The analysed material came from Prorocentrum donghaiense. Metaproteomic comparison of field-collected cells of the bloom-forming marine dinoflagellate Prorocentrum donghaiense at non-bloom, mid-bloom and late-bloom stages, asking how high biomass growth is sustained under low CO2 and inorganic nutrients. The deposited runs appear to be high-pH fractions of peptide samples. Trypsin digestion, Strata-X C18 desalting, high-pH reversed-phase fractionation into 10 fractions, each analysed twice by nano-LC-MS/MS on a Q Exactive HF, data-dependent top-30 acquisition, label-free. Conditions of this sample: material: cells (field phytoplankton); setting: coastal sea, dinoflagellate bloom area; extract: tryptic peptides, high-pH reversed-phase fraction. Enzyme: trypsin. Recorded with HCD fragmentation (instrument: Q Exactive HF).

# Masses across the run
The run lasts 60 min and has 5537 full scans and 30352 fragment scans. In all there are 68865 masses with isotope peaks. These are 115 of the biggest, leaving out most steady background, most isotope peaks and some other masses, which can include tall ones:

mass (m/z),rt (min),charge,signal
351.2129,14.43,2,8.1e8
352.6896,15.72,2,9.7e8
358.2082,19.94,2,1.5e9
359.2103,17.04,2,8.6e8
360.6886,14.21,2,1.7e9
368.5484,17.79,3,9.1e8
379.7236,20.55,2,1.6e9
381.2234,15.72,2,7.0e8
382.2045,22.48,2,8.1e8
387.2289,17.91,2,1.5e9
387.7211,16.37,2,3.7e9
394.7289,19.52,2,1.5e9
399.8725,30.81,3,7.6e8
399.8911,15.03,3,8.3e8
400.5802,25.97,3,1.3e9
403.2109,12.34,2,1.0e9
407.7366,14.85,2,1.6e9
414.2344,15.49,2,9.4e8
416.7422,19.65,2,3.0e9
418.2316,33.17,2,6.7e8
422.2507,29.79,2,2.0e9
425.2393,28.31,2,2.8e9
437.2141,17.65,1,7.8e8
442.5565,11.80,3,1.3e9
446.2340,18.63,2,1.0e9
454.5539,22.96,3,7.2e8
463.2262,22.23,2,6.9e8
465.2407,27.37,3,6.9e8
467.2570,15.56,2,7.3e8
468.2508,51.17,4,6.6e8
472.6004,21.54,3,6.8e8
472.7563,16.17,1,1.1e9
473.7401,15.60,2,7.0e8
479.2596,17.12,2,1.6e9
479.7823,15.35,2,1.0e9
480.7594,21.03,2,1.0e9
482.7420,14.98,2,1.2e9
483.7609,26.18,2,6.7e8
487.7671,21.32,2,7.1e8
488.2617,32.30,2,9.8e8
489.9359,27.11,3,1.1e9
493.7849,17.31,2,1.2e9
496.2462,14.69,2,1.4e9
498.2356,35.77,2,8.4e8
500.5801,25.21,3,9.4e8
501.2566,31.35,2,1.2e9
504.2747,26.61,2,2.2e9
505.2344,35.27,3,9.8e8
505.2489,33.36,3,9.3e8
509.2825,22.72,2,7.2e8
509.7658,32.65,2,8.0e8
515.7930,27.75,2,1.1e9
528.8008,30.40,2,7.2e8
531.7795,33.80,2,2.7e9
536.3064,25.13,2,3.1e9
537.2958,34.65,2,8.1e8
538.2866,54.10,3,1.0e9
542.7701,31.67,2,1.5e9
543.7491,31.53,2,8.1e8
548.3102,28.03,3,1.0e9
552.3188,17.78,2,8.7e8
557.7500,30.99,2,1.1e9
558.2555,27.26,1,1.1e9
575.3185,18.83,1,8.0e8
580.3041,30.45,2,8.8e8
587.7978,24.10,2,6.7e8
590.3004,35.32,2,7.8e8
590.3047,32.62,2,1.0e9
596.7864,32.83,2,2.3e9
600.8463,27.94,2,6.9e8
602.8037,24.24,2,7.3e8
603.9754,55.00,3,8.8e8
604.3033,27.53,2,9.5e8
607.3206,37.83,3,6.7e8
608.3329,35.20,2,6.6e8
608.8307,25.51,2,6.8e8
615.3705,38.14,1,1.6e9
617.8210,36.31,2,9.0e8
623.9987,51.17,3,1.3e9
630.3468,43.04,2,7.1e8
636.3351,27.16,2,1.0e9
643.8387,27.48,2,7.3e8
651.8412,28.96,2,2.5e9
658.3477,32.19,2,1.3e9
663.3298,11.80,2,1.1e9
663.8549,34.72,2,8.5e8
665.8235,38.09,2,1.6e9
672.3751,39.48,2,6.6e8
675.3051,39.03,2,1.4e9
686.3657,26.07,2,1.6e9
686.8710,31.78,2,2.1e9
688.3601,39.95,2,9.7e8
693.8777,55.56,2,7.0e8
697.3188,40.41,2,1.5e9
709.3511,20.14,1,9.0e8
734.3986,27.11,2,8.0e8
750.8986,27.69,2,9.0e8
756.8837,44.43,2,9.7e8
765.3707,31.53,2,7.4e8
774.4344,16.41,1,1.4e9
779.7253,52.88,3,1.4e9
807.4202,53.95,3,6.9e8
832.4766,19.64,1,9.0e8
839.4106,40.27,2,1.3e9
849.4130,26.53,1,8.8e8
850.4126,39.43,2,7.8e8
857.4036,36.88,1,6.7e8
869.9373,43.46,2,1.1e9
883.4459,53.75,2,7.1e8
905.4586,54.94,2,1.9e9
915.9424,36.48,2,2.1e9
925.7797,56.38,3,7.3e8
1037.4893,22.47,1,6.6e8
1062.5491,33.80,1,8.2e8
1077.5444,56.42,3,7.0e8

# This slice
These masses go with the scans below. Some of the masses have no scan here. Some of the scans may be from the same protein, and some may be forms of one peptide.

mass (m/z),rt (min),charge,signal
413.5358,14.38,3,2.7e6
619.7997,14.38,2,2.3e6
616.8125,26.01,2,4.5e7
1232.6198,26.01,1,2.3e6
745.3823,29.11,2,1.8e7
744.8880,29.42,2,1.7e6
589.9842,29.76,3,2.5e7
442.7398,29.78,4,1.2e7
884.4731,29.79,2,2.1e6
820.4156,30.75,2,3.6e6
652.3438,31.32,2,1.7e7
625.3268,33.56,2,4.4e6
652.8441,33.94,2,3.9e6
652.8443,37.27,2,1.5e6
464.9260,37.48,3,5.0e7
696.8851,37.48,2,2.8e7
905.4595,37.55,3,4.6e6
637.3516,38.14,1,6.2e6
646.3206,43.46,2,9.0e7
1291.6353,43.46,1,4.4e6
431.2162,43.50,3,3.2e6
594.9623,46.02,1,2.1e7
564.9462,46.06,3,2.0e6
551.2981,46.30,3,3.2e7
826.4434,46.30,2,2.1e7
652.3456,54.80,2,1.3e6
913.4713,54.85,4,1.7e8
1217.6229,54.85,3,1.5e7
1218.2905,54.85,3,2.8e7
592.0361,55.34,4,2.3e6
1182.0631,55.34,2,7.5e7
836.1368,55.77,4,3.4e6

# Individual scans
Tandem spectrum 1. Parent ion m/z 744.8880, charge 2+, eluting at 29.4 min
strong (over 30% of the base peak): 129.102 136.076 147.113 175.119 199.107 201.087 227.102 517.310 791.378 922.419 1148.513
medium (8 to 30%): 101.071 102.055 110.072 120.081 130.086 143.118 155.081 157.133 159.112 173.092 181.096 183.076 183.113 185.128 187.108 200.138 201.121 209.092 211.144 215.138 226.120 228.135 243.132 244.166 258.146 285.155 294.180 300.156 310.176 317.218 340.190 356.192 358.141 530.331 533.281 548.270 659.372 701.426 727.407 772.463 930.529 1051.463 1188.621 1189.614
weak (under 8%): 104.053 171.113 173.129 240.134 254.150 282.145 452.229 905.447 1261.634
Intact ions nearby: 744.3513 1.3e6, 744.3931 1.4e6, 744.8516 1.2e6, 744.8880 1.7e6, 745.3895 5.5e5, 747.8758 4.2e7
Fragment matches: 102.055 -> a1, 129.102 -> y1-H2O, 130.086 -> y1-NH3, 147.113 -> y1, 173.092 -> a2, 183.076 -> b2-H2O, 201.087 -> b2, 240.134 -> int. AVS-H2O, 258.146 -> int. AVS, 282.145 -> b3-H2O, 300.156 -> b3, 317.218 -> y3, 530.331 -> y5, 659.372 -> y6, 772.463 -> y7, 930.529 -> y9, 1188.621 -> y12, 1189.614 -> y12 isotope
ID: EAVSGNGTLENVGIK selected as M+1
Probability: 95%
Alternatives: -
Source protein: C2H2-type domain-containing protein (PCOR1329_LOCUS37064, A0ABN9TA08, Prorocentrum cordatum)

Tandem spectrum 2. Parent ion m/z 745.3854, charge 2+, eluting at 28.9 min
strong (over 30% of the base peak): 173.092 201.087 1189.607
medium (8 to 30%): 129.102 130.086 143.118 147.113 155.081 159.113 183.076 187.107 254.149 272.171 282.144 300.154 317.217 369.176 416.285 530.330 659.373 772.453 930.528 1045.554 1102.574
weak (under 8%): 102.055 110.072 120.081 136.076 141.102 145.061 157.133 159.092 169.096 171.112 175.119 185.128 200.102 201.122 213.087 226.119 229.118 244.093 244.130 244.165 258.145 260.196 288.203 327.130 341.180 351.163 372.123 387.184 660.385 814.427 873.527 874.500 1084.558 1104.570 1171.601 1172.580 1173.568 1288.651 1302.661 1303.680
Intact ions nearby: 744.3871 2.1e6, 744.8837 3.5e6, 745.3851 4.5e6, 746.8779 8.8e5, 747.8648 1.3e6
Fragment matches: 102.055 -> a1, 129.102 -> y1-H2O, 130.086 -> y1-NH3, 143.118 -> int. AV-CO, 145.061 -> int. SG, 147.113 -> y1, 159.113 -> int. VS-CO, 169.096 -> int. VS-H2O, 171.112 -> int. AV, 173.092 -> a2, 183.076 -> b2-H2O, 187.107 -> int. VS, 201.087 -> b2, 226.119 -> int. VSG-H2O, 244.093 -> int. EN, 244.130 -> int. VSG, 258.145 -> int. AVS, 260.196 -> y2, 282.144 -> b3-H2O, 300.154 -> b3, 317.217 -> y3, 369.176 -> b4-H2O, 387.184 -> b4, 416.285 -> y4, 530.330 -> y5, 659.373 -> y6, 772.453 -> y7, 930.528 -> y9, 1045.554 -> y10, 1084.558 -> y11-H2O, 1102.574 -> y11, 1171.601 -> y12-H2O, 1172.580 -> y12-NH3, 1189.607 -> y12
ID: EAVSGN[Deamidated]GTLENVGIK selected as M+1
Probability: 90%
Alternatives: -
Source protein: C2H2-type domain-containing protein (PCOR1329_LOCUS37064, A0ABN9TA08, Prorocentrum cordatum)

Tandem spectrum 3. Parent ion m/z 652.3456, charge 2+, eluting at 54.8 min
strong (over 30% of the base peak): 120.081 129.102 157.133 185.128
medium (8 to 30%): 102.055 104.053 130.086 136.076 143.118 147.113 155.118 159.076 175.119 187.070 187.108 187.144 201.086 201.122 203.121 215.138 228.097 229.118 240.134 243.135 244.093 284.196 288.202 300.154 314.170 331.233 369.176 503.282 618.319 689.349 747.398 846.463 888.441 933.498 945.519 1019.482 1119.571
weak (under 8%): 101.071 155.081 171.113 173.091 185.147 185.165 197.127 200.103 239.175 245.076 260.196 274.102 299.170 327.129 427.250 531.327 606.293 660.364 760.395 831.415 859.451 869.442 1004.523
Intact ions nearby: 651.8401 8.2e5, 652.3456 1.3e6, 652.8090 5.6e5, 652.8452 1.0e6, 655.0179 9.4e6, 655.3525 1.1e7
Fragment matches: 102.055 -> immonium E, 157.133 -> a2, 175.119 -> y1, 185.128 -> b2, 274.102 -> int. DAS, 288.202 -> y2, 300.154 -> b3, 531.327 -> y5, 660.364 -> y6, 747.398 -> y7, 846.463 -> y8, 933.498 -> y9, 1004.523 -> y10, 1119.571 -> y11
ID: ALDASVSEATAIR
Probability: 99%
Alternatives: -
Source protein: a variant or close relative of Uncharacterized protein (PCOR1329_LOCUS42600, A0ABN9TV18, Prorocentrum cordatum)

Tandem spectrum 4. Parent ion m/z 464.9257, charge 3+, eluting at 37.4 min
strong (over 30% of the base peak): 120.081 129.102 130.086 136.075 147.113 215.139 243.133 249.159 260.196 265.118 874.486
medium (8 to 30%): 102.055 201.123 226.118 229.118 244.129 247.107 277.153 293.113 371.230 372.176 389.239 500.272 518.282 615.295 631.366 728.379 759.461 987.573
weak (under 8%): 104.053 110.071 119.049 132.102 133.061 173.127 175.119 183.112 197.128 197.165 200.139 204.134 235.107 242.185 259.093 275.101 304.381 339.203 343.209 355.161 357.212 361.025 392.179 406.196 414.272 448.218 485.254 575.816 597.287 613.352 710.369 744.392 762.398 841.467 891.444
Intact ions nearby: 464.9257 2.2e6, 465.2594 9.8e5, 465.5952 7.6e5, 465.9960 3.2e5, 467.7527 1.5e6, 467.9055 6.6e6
Fragment matches: nothing assigned
ID: no peptide assigned

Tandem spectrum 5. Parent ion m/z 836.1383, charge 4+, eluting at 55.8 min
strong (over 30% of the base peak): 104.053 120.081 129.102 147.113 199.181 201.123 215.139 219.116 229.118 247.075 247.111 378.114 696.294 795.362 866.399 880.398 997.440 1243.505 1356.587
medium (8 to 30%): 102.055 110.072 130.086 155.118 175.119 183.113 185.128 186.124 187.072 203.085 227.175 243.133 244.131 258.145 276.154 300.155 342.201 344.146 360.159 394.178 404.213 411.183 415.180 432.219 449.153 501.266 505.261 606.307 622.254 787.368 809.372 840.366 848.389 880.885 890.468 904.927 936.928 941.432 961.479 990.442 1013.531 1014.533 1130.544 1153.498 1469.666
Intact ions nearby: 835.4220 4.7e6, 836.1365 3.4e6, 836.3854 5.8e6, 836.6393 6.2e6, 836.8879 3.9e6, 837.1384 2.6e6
Fragment matches: 102.055 -> immonium E, 104.053 -> immonium M, 110.072 -> immonium H, 129.102 -> y1-H2O, 130.086 -> y1-NH3, 147.113 -> y1, 199.181 -> int. LL-CO, 201.123 -> int. DL-CO, 203.085 -> int. AM, 215.139 -> int. IT, 227.175 -> int. LL, 229.118 -> int. DL, 244.131 -> y4-H2O++, 247.075 -> int. MD, 258.145 -> y2-H2O, 276.154 -> y2, 342.201 -> int. DLL, 344.146 -> int. DLD, 360.159 -> int. MDL, 378.114 -> int. MMD, 404.213 -> y3, 449.153 -> int. AMMD, 505.261 -> y4, 606.307 -> y5, 622.254 -> b12++, 696.294 -> b7, 795.362 -> b8, 840.366 -> y7, 848.389 -> b9-H2O, 866.399 -> b9, 904.927 -> y16-CH4SO++, 936.928 -> y16++, 997.440 -> b10, 1243.505 -> b12, 1356.587 -> b13, 1469.666 -> b14
ID: SEEHGGVVAMMDLLITDLDKEM[Oxidation]ASM[Oxidation]TTQEK
Probability: 90%
Alternatives: -
Source protein: C3H1-type domain-containing protein (PCOR1329_LOCUS59552, A0ABN9VP21, Prorocentrum cordatum)

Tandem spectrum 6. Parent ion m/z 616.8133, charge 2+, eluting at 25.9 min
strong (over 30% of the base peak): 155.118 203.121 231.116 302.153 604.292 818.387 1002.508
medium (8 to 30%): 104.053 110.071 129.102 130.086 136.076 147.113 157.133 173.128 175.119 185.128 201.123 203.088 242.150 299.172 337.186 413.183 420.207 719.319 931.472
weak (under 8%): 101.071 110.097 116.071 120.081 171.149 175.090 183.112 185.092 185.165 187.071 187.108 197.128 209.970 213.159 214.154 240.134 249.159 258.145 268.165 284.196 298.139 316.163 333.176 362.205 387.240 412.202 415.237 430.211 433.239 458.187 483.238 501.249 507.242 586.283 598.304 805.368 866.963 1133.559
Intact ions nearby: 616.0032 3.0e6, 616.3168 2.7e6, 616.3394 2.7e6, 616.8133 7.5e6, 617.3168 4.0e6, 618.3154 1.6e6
Fragment matches: 104.053 -> immonium M, 129.102 -> y1-H2O, 130.086 -> y1-NH3, 147.113 -> y1, 157.133 -> int. AI-CO, 185.092 -> int. PS, 185.128 -> int. AI, 185.165 -> int. IV-CO, 187.071 -> int. GE, 203.121 -> a2, 213.159 -> int. IV, 231.116 -> b2, 258.145 -> y2-H2O, 284.196 -> int. AIV, 302.153 -> b3, 333.176 -> y3, 387.240 -> a4, 415.237 -> b4, 420.207 -> y4, 458.187 -> int. PSSGE, 507.242 -> y5, 586.283 -> y6-H2O, 604.292 -> y6, 719.319 -> y7, 818.387 -> y8, 931.472 -> y9, 1002.508 -> y10, 1133.559 -> y11
ID: VMAIVDPSSGEK
Probability: 99%
Alternatives: -
Source protein: Uncharacterized protein (PCOR1329_LOCUS21781, A0ABN9RLA2, Prorocentrum cordatum)

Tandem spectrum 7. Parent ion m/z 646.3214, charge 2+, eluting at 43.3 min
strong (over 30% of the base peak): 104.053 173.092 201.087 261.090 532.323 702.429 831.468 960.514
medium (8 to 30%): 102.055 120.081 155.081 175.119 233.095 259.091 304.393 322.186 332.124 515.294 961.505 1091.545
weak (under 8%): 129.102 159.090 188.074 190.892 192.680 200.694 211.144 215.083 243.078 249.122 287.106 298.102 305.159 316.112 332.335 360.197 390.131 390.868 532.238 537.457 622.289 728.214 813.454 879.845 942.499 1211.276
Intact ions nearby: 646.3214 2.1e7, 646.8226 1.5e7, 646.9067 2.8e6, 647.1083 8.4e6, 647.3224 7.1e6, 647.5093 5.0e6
Fragment matches: 102.055 -> immonium E, 104.053 -> immonium M, 120.081 -> immonium F, 173.092 -> a2, 175.119 -> y1, 201.087 -> b2, 211.144 -> int. LP, 233.095 -> int. EM-CO, 243.078 -> int. EM-H2O, 259.091 -> int. EE, 261.090 -> int. EM, 298.102 -> int. EEG-H2O, 305.159 -> y2-NH3, 316.112 -> int. EEG, 322.186 -> y2, 332.124 -> b3, 390.131 -> int. EME, 515.294 -> y4-NH3, 532.323 -> y4, 702.429 -> y6, 813.454 -> y7-H2O, 831.468 -> y7, 942.499 -> y8-H2O, 960.514 -> y8, 1091.545 -> y9
ID: AEMEEGLPLFR
Probability: 99%
Alternatives: -
Source protein: Thioredoxin domain-containing protein (PCOR1329_LOCUS43495, A0ABN9TYD9, Prorocentrum cordatum)

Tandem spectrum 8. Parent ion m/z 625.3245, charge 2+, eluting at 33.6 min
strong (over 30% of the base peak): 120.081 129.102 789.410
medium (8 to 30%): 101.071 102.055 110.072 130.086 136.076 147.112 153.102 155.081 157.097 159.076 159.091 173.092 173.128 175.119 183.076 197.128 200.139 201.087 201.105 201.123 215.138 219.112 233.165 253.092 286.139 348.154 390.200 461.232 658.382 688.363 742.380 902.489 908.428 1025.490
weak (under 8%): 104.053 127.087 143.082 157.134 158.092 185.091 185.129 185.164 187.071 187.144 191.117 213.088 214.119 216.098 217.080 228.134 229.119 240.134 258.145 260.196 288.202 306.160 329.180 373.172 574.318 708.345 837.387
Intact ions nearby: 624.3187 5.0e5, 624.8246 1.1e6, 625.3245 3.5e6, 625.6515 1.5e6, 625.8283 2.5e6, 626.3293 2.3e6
Fragment matches: 102.055 -> a1, 120.081 -> immonium F, 129.102 -> y1-H2O, 130.086 -> y1-NH3, 147.112 -> y1, 157.134 -> int. LA-CO, 173.092 -> a2, 183.076 -> b2-H2O, 185.129 -> int. LA, 187.144 -> int. IT-CO, 191.117 -> int. AF-CO, 197.128 -> int. IT-H2O, 200.139 -> int. NL-CO, 201.087 -> b2, 215.138 -> int. IT, 216.098 -> int. TN, 219.112 -> int. AF, 228.134 -> int. NL, 258.145 -> y2-H2O, 329.180 -> int. ITN, 348.154 -> b3, 373.172 -> y3-NH3, 390.200 -> y3, 461.232 -> b4, 574.318 -> y5, 688.363 -> y6, 789.410 -> b7, 902.489 -> y8
ID: EAFITNLANEK
Probability: 99%
Alternatives: -
Source protein: OmpA-like domain-containing protein (PCOR1329_LOCUS73015, A0ABN9X6Z7, Prorocentrum cordatum)

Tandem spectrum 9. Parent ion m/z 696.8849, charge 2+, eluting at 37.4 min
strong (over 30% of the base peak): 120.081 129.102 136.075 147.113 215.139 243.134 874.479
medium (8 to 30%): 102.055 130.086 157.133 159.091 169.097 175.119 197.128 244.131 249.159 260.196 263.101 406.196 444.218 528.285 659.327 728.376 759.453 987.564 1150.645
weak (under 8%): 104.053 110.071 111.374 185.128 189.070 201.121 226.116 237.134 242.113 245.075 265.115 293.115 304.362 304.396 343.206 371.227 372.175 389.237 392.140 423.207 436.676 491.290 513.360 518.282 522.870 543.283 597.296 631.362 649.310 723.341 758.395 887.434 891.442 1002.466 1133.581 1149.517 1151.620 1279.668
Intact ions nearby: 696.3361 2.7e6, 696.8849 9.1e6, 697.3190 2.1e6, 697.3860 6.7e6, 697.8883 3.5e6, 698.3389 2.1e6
Fragment matches: nothing assigned
ID: unknown

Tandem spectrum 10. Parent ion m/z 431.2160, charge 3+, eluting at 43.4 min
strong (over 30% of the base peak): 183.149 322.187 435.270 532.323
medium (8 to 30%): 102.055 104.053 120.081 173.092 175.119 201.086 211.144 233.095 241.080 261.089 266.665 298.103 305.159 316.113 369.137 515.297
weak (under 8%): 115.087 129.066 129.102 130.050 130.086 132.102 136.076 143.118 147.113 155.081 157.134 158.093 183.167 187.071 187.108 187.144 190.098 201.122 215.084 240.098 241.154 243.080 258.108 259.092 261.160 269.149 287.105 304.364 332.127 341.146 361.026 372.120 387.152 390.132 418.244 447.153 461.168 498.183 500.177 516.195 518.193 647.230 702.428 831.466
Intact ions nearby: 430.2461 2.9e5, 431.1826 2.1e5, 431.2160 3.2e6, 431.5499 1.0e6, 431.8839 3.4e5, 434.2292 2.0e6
The same neutral mass as scan 7, at another charge and at about the same time. Shared peaks include scan 7's b2, b3, y1, y2, y4, y6 and y7.
Fragment matches: 102.055 -> immonium E, 104.053 -> immonium M, 120.081 -> immonium F, 158.093 -> y1-NH3, 173.092 -> a2, 175.119 -> y1, 183.149 -> int. LP-CO, 187.071 -> int. EG, 201.086 -> b2, 211.144 -> int. LP, 233.095 -> int. EM-CO, 241.080 -> int. EE-H2O, 243.080 -> int. EM-H2O, 259.092 -> int. EE, 261.089 -> int. EM, 261.160 -> int. LF, 266.665 -> y4++, 298.103 -> int. EEG-H2O, 305.159 -> y2-NH3, 316.113 -> int. EEG, 322.187 -> y2, 332.127 -> b3, 372.120 -> int. EME-H2O, 390.132 -> int. EME, 418.244 -> y3-NH3, 435.270 -> y3, 447.153 -> int. MEEG, 461.168 -> b4, 515.297 -> y4-NH3, 532.323 -> y4, 647.230 -> b6, 702.428 -> y6, 831.466 -> y7
ID: AEMEEGLPLFR
Probability: 99%
Alternatives: -
Source protein: Thioredoxin domain-containing protein (PCOR1329_LOCUS43495, A0ABN9TYD9, Prorocentrum cordatum)

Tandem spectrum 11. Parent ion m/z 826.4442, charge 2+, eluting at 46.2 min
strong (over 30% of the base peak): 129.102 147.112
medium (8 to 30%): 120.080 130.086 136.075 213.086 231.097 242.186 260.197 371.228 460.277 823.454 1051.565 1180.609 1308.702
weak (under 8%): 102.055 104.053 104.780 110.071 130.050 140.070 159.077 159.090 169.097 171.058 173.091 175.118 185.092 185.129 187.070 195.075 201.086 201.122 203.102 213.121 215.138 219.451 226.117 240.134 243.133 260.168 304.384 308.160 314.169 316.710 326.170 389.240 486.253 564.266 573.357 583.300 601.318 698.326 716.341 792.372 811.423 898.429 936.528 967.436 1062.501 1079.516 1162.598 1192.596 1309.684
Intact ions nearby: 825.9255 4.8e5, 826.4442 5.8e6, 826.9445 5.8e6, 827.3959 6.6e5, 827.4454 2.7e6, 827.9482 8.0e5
Fragment matches: 102.055 -> a1, 129.102 -> y1-H2O, 130.086 -> y1-NH3, 136.075 -> immonium Y, 147.112 -> y1, 173.091 -> int. AE-CO, 185.129 -> int. LA, 201.086 -> int. AE, 201.122 -> int. IS, 203.102 -> a2, 213.086 -> b2-H2O, 215.138 -> int. TL, 231.097 -> b2, 242.186 -> y2-H2O, 243.133 -> int. EL, 260.197 -> y2, 314.169 -> int. LAE, 326.170 -> b3-H2O, 371.228 -> y3-H2O, 389.240 -> y3, 460.277 -> y4, 486.253 -> int. LKED, 573.357 -> y5, 583.300 -> b5-H2O, 601.318 -> b5, 698.326 -> b6-H2O, 716.341 -> b6, 811.423 -> b7-H2O, 823.454 -> y7, 936.528 -> y8, 1051.565 -> y9, 1062.501 -> b9-NH3, 1079.516 -> b9, 1162.598 -> y10-H2O, 1180.609 -> y10, 1192.596 -> b10, 1308.702 -> y11
ID: ETLKEDISYLAELK
Probability: 99%
Alternatives: -
Source protein: a variant or close relative of Uncharacterized protein (PCOR1329_LOCUS42600, A0ABN9TV18, Prorocentrum cordatum)

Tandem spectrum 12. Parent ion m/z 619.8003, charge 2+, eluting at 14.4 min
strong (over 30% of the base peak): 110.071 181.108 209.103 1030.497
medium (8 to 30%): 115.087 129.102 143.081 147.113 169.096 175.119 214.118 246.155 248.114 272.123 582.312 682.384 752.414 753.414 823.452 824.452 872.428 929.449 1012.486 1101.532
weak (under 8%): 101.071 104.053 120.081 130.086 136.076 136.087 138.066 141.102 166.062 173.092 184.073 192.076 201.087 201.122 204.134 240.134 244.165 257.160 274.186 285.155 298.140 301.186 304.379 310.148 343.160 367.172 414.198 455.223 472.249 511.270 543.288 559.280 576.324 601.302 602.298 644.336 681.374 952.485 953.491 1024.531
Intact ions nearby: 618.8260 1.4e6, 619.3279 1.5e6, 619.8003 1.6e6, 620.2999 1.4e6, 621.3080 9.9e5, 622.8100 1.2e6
Fragment matches: 104.053 -> immonium M, 110.071 -> immonium H, 141.102 -> int. AP-CO, 169.096 -> int. AP, 173.092 -> int. AT, 175.119 -> y1, 181.108 -> a2, 201.087 -> int. EA, 209.103 -> b2, 246.155 -> y2, 298.140 -> b6++, 310.148 -> b3, 367.172 -> b4, 455.223 -> y4-NH3, 472.249 -> y4, 543.288 -> y5, 644.336 -> y6, 872.428 -> y8, 929.449 -> y9, 1012.486 -> y10-H2O, 1030.497 -> y10, 1101.532 -> y11
ID: HATGPMTAPEAR
Probability: 99%
Alternatives: -
Source protein: DCD domain-containing protein (PCOR1329_LOCUS68685, A0ABN9WRG2, Prorocentrum cordatum)

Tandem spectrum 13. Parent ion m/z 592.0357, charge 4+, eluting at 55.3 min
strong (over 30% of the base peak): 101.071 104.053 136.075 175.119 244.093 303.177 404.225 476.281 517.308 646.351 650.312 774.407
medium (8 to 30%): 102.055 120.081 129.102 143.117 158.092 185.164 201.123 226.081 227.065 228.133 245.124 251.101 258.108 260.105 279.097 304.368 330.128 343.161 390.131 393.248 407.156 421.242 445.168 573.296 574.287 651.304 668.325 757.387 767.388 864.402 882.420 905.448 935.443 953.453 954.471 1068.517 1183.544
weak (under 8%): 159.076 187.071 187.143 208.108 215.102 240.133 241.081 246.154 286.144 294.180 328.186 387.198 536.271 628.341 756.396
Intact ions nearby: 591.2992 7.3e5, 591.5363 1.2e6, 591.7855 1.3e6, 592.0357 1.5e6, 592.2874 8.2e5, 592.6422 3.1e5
Fragment matches: 101.071 -> a1, 102.055 -> immonium E, 104.053 -> immonium M, 136.075 -> immonium Y, 158.092 -> y1-NH3, 159.076 -> int. TG, 175.119 -> y1, 208.108 -> b2-H2O, 215.102 -> int. VD, 228.133 -> int. VQ, 244.093 -> int. QD, 246.154 -> y2, 251.101 -> int. DY-CO, 258.108 -> int. QE, 279.097 -> int. DY, 303.177 -> y3, 328.186 -> int. LVD, 330.128 -> int. VDD, 343.161 -> int. VQD, 387.198 -> y4-NH3, 404.225 -> y4, 407.156 -> int. QDY, 421.242 -> b4-NH3, 517.308 -> y5, 536.271 -> b5-NH3, 628.341 -> y6-H2O, 646.351 -> y6, 650.312 -> b6-H2O, 651.304 -> b6-NH3, 668.325 -> b6, 756.396 -> y7-H2O, 757.387 -> y7-NH3, 767.388 -> b7, 774.407 -> y7, 864.402 -> b8-H2O, 882.420 -> b8
ID: QPLVDDVDGVQDYM[Oxidation]QELTGAR
Probability: 90%
Alternatives: -
Source protein: Glutaredoxin domain-containing protein (PCOR1329_LOCUS28774, A0ABN9SDS7, Prorocentrum cordatum)

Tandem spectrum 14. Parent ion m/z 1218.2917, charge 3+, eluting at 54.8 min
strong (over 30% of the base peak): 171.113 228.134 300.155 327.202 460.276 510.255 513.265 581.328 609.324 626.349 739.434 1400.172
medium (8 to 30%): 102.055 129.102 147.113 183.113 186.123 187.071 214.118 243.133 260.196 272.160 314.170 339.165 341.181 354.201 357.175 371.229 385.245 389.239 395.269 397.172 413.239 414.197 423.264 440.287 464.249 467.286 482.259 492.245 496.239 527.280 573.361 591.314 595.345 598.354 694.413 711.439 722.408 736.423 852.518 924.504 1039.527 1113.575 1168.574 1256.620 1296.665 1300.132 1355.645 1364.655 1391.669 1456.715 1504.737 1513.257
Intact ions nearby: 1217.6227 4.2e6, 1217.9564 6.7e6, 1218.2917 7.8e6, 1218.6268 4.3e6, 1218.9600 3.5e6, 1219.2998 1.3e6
Fragment matches: 102.055 -> immonium E, 129.102 -> y1-H2O, 147.113 -> y1, 171.113 -> b2, 186.123 -> int. NV-CO, 187.071 -> int. GE, 214.118 -> int. NV, 228.134 -> int. LN, 243.133 -> int. EL, 260.196 -> y2, 272.160 -> a3, 300.155 -> b3, 314.170 -> int. LAE, 327.202 -> int. LNV, 339.165 -> int. ELN-H2O, 357.175 -> int. ELN, 371.229 -> y3-H2O, 385.245 -> a4, 389.239 -> y3, 413.239 -> b4, 414.197 -> int. GELN, 440.287 -> int. LNVL, 460.276 -> y4, 510.255 -> b5-NH3, 527.280 -> b5, 573.361 -> y5, 598.354 -> a6, 609.324 -> b6-NH3, 626.349 -> b6, 711.439 -> a7, 722.408 -> b7-NH3, 736.423 -> y6, 739.434 -> b7, 852.518 -> b8, 924.504 -> y8, 1039.527 -> y9, 1113.575 -> y19++, 1168.574 -> y10, 1256.620 -> y22++, 1296.665 -> y11, 1300.132 -> y23++, 1364.655 -> y24++, 1391.669 -> y25-NH3++, 1400.172 -> y25++, 1456.715 -> y26++, 1504.737 -> y27-NH3++, 1513.257 -> y27++
ID: LGELNVLLAESGNDLDETKETLKEDTSYLAELK selected as M+2
Probability: 99%
Alternatives: -
Source protein: Uncharacterized protein (PCOR1329_LOCUS42600, A0ABN9TV18, Prorocentrum cordatum)

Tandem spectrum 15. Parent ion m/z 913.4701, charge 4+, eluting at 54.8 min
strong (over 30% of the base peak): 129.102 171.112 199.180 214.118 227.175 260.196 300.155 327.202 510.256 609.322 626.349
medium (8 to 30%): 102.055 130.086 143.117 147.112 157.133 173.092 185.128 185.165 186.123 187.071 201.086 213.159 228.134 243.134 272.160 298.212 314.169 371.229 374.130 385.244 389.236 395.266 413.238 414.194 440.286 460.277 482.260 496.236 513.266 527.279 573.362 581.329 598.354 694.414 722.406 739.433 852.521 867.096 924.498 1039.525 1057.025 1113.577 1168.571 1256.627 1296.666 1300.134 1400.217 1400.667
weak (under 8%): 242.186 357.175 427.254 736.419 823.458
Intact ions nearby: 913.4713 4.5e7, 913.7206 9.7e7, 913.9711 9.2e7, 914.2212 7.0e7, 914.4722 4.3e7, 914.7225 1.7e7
Fragment matches: 102.055 -> immonium E, 129.102 -> y1-H2O, 130.086 -> y1-NH3, 143.117 -> a2, 147.112 -> y1, 157.133 -> int. LA-CO, 171.112 -> b2, 173.092 -> int. AE-CO, 185.128 -> int. LA, 185.165 -> int. VL-CO, 186.123 -> int. NV-CO, 187.071 -> int. GE, 199.180 -> int. LL-CO, 201.086 -> int. AE, 213.159 -> int. VL, 214.118 -> int. NV, 227.175 -> int. LL, 228.134 -> int. LN, 242.186 -> y2-H2O, 243.134 -> int. EL, 260.196 -> y2, 272.160 -> a3, 298.212 -> int. LLA, 300.155 -> b3, 314.169 -> int. LAE, 327.202 -> int. LNV, 357.175 -> int. ELN, 371.229 -> y3-H2O, 374.130 -> int. SGND, 385.244 -> a4, 389.236 -> y3, 413.238 -> b4, 414.194 -> int. GELN, 427.254 -> int. LLAE, 440.286 -> int. LNVL, 460.277 -> y4, 510.256 -> b5-NH3, 527.279 -> b5, 573.362 -> y5, 598.354 -> a6, 609.322 -> b6-NH3, 626.349 -> b6, 722.406 -> b7-NH3, 736.419 -> y6, 739.433 -> b7, 823.458 -> y7, 852.521 -> b8, 867.096 -> y23+++, 924.498 -> y8, 1039.525 -> y9, 1057.025 -> y18++, 1113.577 -> y19++, 1168.571 -> y10, 1256.627 -> y22++, 1296.666 -> y11, 1300.134 -> y23++
ID: LGELNVLLAESGNDLDETKETLKEDTSYLAELK
Probability: 99%
Alternatives: -
Source protein: Uncharacterized protein (PCOR1329_LOCUS42600, A0ABN9TV18, Prorocentrum cordatum)

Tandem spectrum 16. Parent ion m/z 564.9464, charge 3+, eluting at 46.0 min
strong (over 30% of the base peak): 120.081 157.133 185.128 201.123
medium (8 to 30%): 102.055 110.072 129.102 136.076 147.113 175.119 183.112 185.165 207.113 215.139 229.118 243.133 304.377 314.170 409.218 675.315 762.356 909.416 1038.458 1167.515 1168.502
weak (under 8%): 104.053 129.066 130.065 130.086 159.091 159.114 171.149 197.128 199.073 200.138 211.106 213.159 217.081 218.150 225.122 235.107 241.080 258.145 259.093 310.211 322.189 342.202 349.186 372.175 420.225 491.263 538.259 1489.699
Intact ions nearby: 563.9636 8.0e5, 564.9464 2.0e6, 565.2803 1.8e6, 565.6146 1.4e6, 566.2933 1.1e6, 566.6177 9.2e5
Fragment matches: 102.055 -> immonium E, 110.072 -> immonium H, 120.081 -> immonium F, 157.133 -> a2, 175.119 -> y1, 185.128 -> b2, 185.165 -> int. VI-CO, 201.123 -> int. EV-CO, 207.113 -> int. FS-CO, 211.106 -> int. EV-H2O, 213.159 -> int. VI, 215.139 -> int. LE-CO, 217.081 -> int. ES, 225.122 -> int. LE-H2O, 229.118 -> int. EV, 235.107 -> int. FS, 241.080 -> int. EE-H2O, 243.133 -> int. LE, 259.093 -> int. EE, 314.170 -> b3, 322.189 -> y2, 342.202 -> int. LEV, 372.175 -> int. IEE, 409.218 -> y3, 538.259 -> y4, 675.315 -> y5, 762.356 -> y6, 909.416 -> y7, 1038.458 -> y8, 1167.515 -> y9
ID: ALEVIEEFSHESFR
Probability: 99%
Alternatives: -
Source protein: Dynein heavy chain (PCOR1329_LOCUS46749, A0ABN9UAI4, Prorocentrum cordatum)

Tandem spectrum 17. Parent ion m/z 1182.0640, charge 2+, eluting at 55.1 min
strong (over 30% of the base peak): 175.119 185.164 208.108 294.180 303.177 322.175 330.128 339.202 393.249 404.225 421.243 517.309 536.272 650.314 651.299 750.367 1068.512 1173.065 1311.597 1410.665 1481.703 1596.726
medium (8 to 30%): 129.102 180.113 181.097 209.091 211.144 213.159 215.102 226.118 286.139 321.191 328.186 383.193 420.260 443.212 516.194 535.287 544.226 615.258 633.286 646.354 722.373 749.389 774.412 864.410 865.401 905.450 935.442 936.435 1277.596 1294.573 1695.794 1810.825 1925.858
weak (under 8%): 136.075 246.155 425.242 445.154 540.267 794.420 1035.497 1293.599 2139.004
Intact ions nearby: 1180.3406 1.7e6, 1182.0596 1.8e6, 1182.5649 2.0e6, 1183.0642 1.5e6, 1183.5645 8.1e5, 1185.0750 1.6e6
Fragment matches: nothing assigned
ID: no reliable match

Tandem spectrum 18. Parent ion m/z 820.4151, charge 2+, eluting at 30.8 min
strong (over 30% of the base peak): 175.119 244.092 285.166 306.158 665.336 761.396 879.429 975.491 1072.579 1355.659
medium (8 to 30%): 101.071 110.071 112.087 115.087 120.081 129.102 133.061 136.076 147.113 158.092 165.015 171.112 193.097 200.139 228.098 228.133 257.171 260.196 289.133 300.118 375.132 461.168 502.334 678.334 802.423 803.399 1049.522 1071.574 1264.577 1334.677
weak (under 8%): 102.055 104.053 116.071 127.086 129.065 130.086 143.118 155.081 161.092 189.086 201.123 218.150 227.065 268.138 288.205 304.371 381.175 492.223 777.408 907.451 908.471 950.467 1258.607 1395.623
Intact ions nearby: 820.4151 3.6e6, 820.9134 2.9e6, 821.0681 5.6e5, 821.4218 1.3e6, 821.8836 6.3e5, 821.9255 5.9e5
Fragment matches: nothing assigned
ID: not identified

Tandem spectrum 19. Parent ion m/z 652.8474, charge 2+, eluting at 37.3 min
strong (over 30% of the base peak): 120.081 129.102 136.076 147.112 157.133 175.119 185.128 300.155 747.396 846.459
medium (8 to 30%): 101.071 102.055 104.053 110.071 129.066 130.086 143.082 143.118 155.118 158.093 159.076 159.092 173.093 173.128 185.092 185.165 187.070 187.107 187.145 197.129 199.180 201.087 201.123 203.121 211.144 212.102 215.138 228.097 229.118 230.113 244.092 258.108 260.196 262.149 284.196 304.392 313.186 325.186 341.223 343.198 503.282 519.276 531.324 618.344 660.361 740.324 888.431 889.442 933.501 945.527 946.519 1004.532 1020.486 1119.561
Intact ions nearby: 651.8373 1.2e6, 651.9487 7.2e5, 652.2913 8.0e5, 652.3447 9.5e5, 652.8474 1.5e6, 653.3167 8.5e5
Fragment matches: 102.055 -> immonium E, 157.133 -> a2, 158.093 -> y1-NH3, 175.119 -> y1, 185.128 -> b2, 300.155 -> b3, 531.324 -> y5, 660.361 -> y6, 747.396 -> y7, 846.459 -> y8, 933.501 -> y9, 1004.532 -> y10, 1119.561 -> y11
ID: ALDASVSEATAIR selected as M+1
Probability: 99%
Alternatives: -
Source protein: a variant or close relative of Uncharacterized protein (PCOR1329_LOCUS42600, A0ABN9TV18, Prorocentrum cordatum)

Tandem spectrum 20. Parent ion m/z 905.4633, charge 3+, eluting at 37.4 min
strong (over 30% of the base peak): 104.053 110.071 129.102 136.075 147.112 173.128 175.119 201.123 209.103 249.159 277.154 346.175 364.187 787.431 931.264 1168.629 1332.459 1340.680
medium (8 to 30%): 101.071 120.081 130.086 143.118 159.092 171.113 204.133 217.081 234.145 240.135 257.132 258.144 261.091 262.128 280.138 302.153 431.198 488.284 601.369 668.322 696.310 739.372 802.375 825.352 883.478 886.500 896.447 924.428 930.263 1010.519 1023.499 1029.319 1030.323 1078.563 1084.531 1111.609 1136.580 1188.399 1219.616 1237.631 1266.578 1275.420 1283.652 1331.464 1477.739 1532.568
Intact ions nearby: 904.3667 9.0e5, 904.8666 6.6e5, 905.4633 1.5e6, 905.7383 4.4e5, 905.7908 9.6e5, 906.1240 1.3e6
Fragment matches: nothing assigned
ID: no confident match

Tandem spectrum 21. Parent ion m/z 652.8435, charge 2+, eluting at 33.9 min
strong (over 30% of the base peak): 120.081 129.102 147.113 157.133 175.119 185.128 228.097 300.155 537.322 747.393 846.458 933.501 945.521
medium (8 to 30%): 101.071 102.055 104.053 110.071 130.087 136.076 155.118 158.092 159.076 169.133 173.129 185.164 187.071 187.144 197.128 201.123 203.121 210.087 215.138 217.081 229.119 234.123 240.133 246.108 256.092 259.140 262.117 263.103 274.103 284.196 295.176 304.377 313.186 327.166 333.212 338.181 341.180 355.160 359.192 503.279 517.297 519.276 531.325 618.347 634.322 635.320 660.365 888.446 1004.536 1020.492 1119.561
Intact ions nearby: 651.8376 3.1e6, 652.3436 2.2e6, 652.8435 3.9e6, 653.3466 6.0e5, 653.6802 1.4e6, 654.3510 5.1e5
Fragment matches: 102.055 -> immonium E, 157.133 -> a2, 158.092 -> y1-NH3, 175.119 -> y1, 185.128 -> b2, 256.092 -> int. DAS-H2O, 274.103 -> int. DAS, 300.155 -> b3, 531.325 -> y5, 660.365 -> y6, 747.393 -> y7, 846.458 -> y8, 933.501 -> y9, 1004.536 -> y10, 1119.561 -> y11
ID: ALDASVSEATAIR selected as M+1
Probability: 90%
Alternatives: -
Source protein: a variant or close relative of Uncharacterized protein (PCOR1329_LOCUS42600, A0ABN9TV18, Prorocentrum cordatum)

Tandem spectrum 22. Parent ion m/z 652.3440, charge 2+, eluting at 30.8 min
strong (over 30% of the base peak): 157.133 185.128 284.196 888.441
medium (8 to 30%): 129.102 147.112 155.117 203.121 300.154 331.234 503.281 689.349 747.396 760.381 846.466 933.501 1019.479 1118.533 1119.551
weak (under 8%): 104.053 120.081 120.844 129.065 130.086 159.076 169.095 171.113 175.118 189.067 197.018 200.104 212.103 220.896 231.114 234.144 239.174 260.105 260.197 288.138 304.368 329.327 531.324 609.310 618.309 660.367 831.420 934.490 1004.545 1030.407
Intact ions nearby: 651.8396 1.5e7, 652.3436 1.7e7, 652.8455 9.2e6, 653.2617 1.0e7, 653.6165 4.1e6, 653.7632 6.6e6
Same precursor as scan 3, but 24 min earlier. Recurring here: that scan's y1, y5, y6, y7, y8, y9, y10 and y11.
Fragment matches: 157.133 -> a2, 159.076 -> int. AS, 175.118 -> y1, 185.128 -> b2, 300.154 -> b3, 531.324 -> y5, 660.367 -> y6, 747.396 -> y7, 846.466 -> y8, 933.501 -> y9, 1004.545 -> y10, 1119.551 -> y11
ID: ALDASVSEATAIR
Probability: 95%
Alternatives: -
Source protein: a variant or close relative of Uncharacterized protein (PCOR1329_LOCUS42600, A0ABN9TV18, Prorocentrum cordatum)

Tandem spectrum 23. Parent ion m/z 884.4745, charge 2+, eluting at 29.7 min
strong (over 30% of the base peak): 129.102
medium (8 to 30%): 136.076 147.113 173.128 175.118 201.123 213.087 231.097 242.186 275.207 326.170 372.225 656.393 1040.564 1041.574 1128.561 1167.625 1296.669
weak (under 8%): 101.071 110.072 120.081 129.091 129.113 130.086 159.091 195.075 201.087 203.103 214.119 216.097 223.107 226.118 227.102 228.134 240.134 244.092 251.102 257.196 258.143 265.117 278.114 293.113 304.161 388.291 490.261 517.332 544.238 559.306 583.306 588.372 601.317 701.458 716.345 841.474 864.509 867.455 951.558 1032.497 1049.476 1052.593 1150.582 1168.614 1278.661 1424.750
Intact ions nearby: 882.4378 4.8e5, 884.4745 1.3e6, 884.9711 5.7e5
Fragment matches: 129.102 -> y1-H2O, 130.086 -> y1-NH3, 136.076 -> immonium Y, 147.113 -> y1, 203.103 -> a2, 213.087 -> b2-H2O, 231.097 -> b2, 257.196 -> y2-H2O, 275.207 -> y2, 326.170 -> b3-H2O, 388.291 -> y3, 517.332 -> y4, 583.306 -> b5-H2O, 588.372 -> y5, 601.317 -> b5, 701.458 -> y6, 716.345 -> b6, 864.509 -> y7, 951.558 -> y8, 1049.476 -> b9-H2O, 1052.593 -> y9, 1150.582 -> y10-NH3, 1167.625 -> y10, 1278.661 -> y11-H2O, 1296.669 -> y11, 1424.750 -> y12
ID: ETLKEDTSYLAELKK
Probability: 99%
Alternatives: -
Source protein: Uncharacterized protein (PCOR1329_LOCUS42600, A0ABN9TV18, Prorocentrum cordatum)

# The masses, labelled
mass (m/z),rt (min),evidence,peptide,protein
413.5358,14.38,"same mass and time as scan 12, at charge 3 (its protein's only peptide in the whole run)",HATGPMTAPEAR,DCD domain-containing protein (A0ABN9WRG2) (rests on one peptide)
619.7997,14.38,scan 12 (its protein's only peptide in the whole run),HATGPMTAPEAR,DCD domain-containing protein (A0ABN9WRG2) (rests on one peptide)
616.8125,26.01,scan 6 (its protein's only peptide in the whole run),VMAIVDPSSGEK,Uncharacterized protein (A0ABN9RLA2) (rests on one peptide)
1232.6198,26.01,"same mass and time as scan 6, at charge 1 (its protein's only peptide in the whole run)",VMAIVDPSSGEK,Uncharacterized protein (A0ABN9RLA2) (rests on one peptide)
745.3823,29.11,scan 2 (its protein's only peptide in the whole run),EAVSGN[Deamidated]GTLENVGIK selected as M+1,C2H2-type domain-containing protein (A0ABN9TA08) (rests on one peptide)
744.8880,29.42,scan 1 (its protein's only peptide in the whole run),EAVSGNGTLENVGIK selected as M+1,C2H2-type domain-containing protein (A0ABN9TA08) (rests on one peptide)
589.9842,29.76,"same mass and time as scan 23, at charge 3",ETLKEDTSYLAELKK,Uncharacterized protein (A0ABN9TV18)
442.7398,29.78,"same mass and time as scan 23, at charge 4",ETLKEDTSYLAELKK,Uncharacterized protein (A0ABN9TV18)
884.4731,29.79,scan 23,ETLKEDTSYLAELKK,Uncharacterized protein (A0ABN9TV18)
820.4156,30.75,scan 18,unassigned,-
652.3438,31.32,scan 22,ALDASVSEATAIR,a variant or close relative of Uncharacterized protein (A0ABN9TV18)
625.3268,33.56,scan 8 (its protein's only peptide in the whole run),EAFITNLANEK,OmpA-like domain-containing protein (A0ABN9X6Z7) (rests on one peptide)
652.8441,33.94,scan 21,ALDASVSEATAIR selected as M+1,a variant or close relative of Uncharacterized protein (A0ABN9TV18)
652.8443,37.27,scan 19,ALDASVSEATAIR selected as M+1,a variant or close relative of Uncharacterized protein (A0ABN9TV18)
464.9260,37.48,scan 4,unassigned,-
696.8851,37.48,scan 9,unassigned,-
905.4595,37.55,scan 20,unassigned,-
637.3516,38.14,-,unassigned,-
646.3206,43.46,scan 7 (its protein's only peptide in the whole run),AEMEEGLPLFR,Thioredoxin domain-containing protein (A0ABN9TYD9) (rests on one peptide)
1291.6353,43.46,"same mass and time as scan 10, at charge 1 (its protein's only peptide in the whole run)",AEMEEGLPLFR,Thioredoxin domain-containing protein (A0ABN9TYD9) (rests on one peptide)
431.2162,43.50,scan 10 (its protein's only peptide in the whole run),AEMEEGLPLFR,Thioredoxin domain-containing protein (A0ABN9TYD9) (rests on one peptide)
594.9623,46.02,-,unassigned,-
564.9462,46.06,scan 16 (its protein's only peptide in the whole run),ALEVIEEFSHESFR,Dynein heavy chain (A0ABN9UAI4) (rests on one peptide)
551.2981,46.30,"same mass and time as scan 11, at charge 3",ETLKEDISYLAELK,a variant or close relative of Uncharacterized protein (A0ABN9TV18)
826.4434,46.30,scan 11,ETLKEDISYLAELK,a variant or close relative of Uncharacterized protein (A0ABN9TV18)
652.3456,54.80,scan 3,ALDASVSEATAIR,a variant or close relative of Uncharacterized protein (A0ABN9TV18)
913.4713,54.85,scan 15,LGELNVLLAESGNDLDETKETLKEDTSYLAELK,Uncharacterized protein (A0ABN9TV18)
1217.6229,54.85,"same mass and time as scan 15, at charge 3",LGELNVLLAESGNDLDETKETLKEDTSYLAELK,Uncharacterized protein (A0ABN9TV18)
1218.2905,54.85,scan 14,LGELNVLLAESGNDLDETKETLKEDTSYLAELK selected as M+2,Uncharacterized protein (A0ABN9TV18)
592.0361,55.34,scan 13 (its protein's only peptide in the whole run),QPLVDDVDGVQDYM[Oxidation]QELTGAR,Glutaredoxin domain-containing protein (A0ABN9SDS7) (rests on one peptide)
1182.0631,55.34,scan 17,unassigned,-
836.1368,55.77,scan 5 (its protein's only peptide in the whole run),SEEHGGVVAMMDLLITDLDKEM[Oxidation]ASM[Oxidation]TTQEK,C3H1-type domain-containing protein (A0ABN9VP21) (rests on one peptide)

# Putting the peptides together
- Scans 3, 11, 14, 15, 19, 21, 22 and 23: 4 peptides of Uncharacterized protein (PCOR1329_LOCUS42600, A0ABN9TV18, Prorocentrum cordatum) or of its close relatives.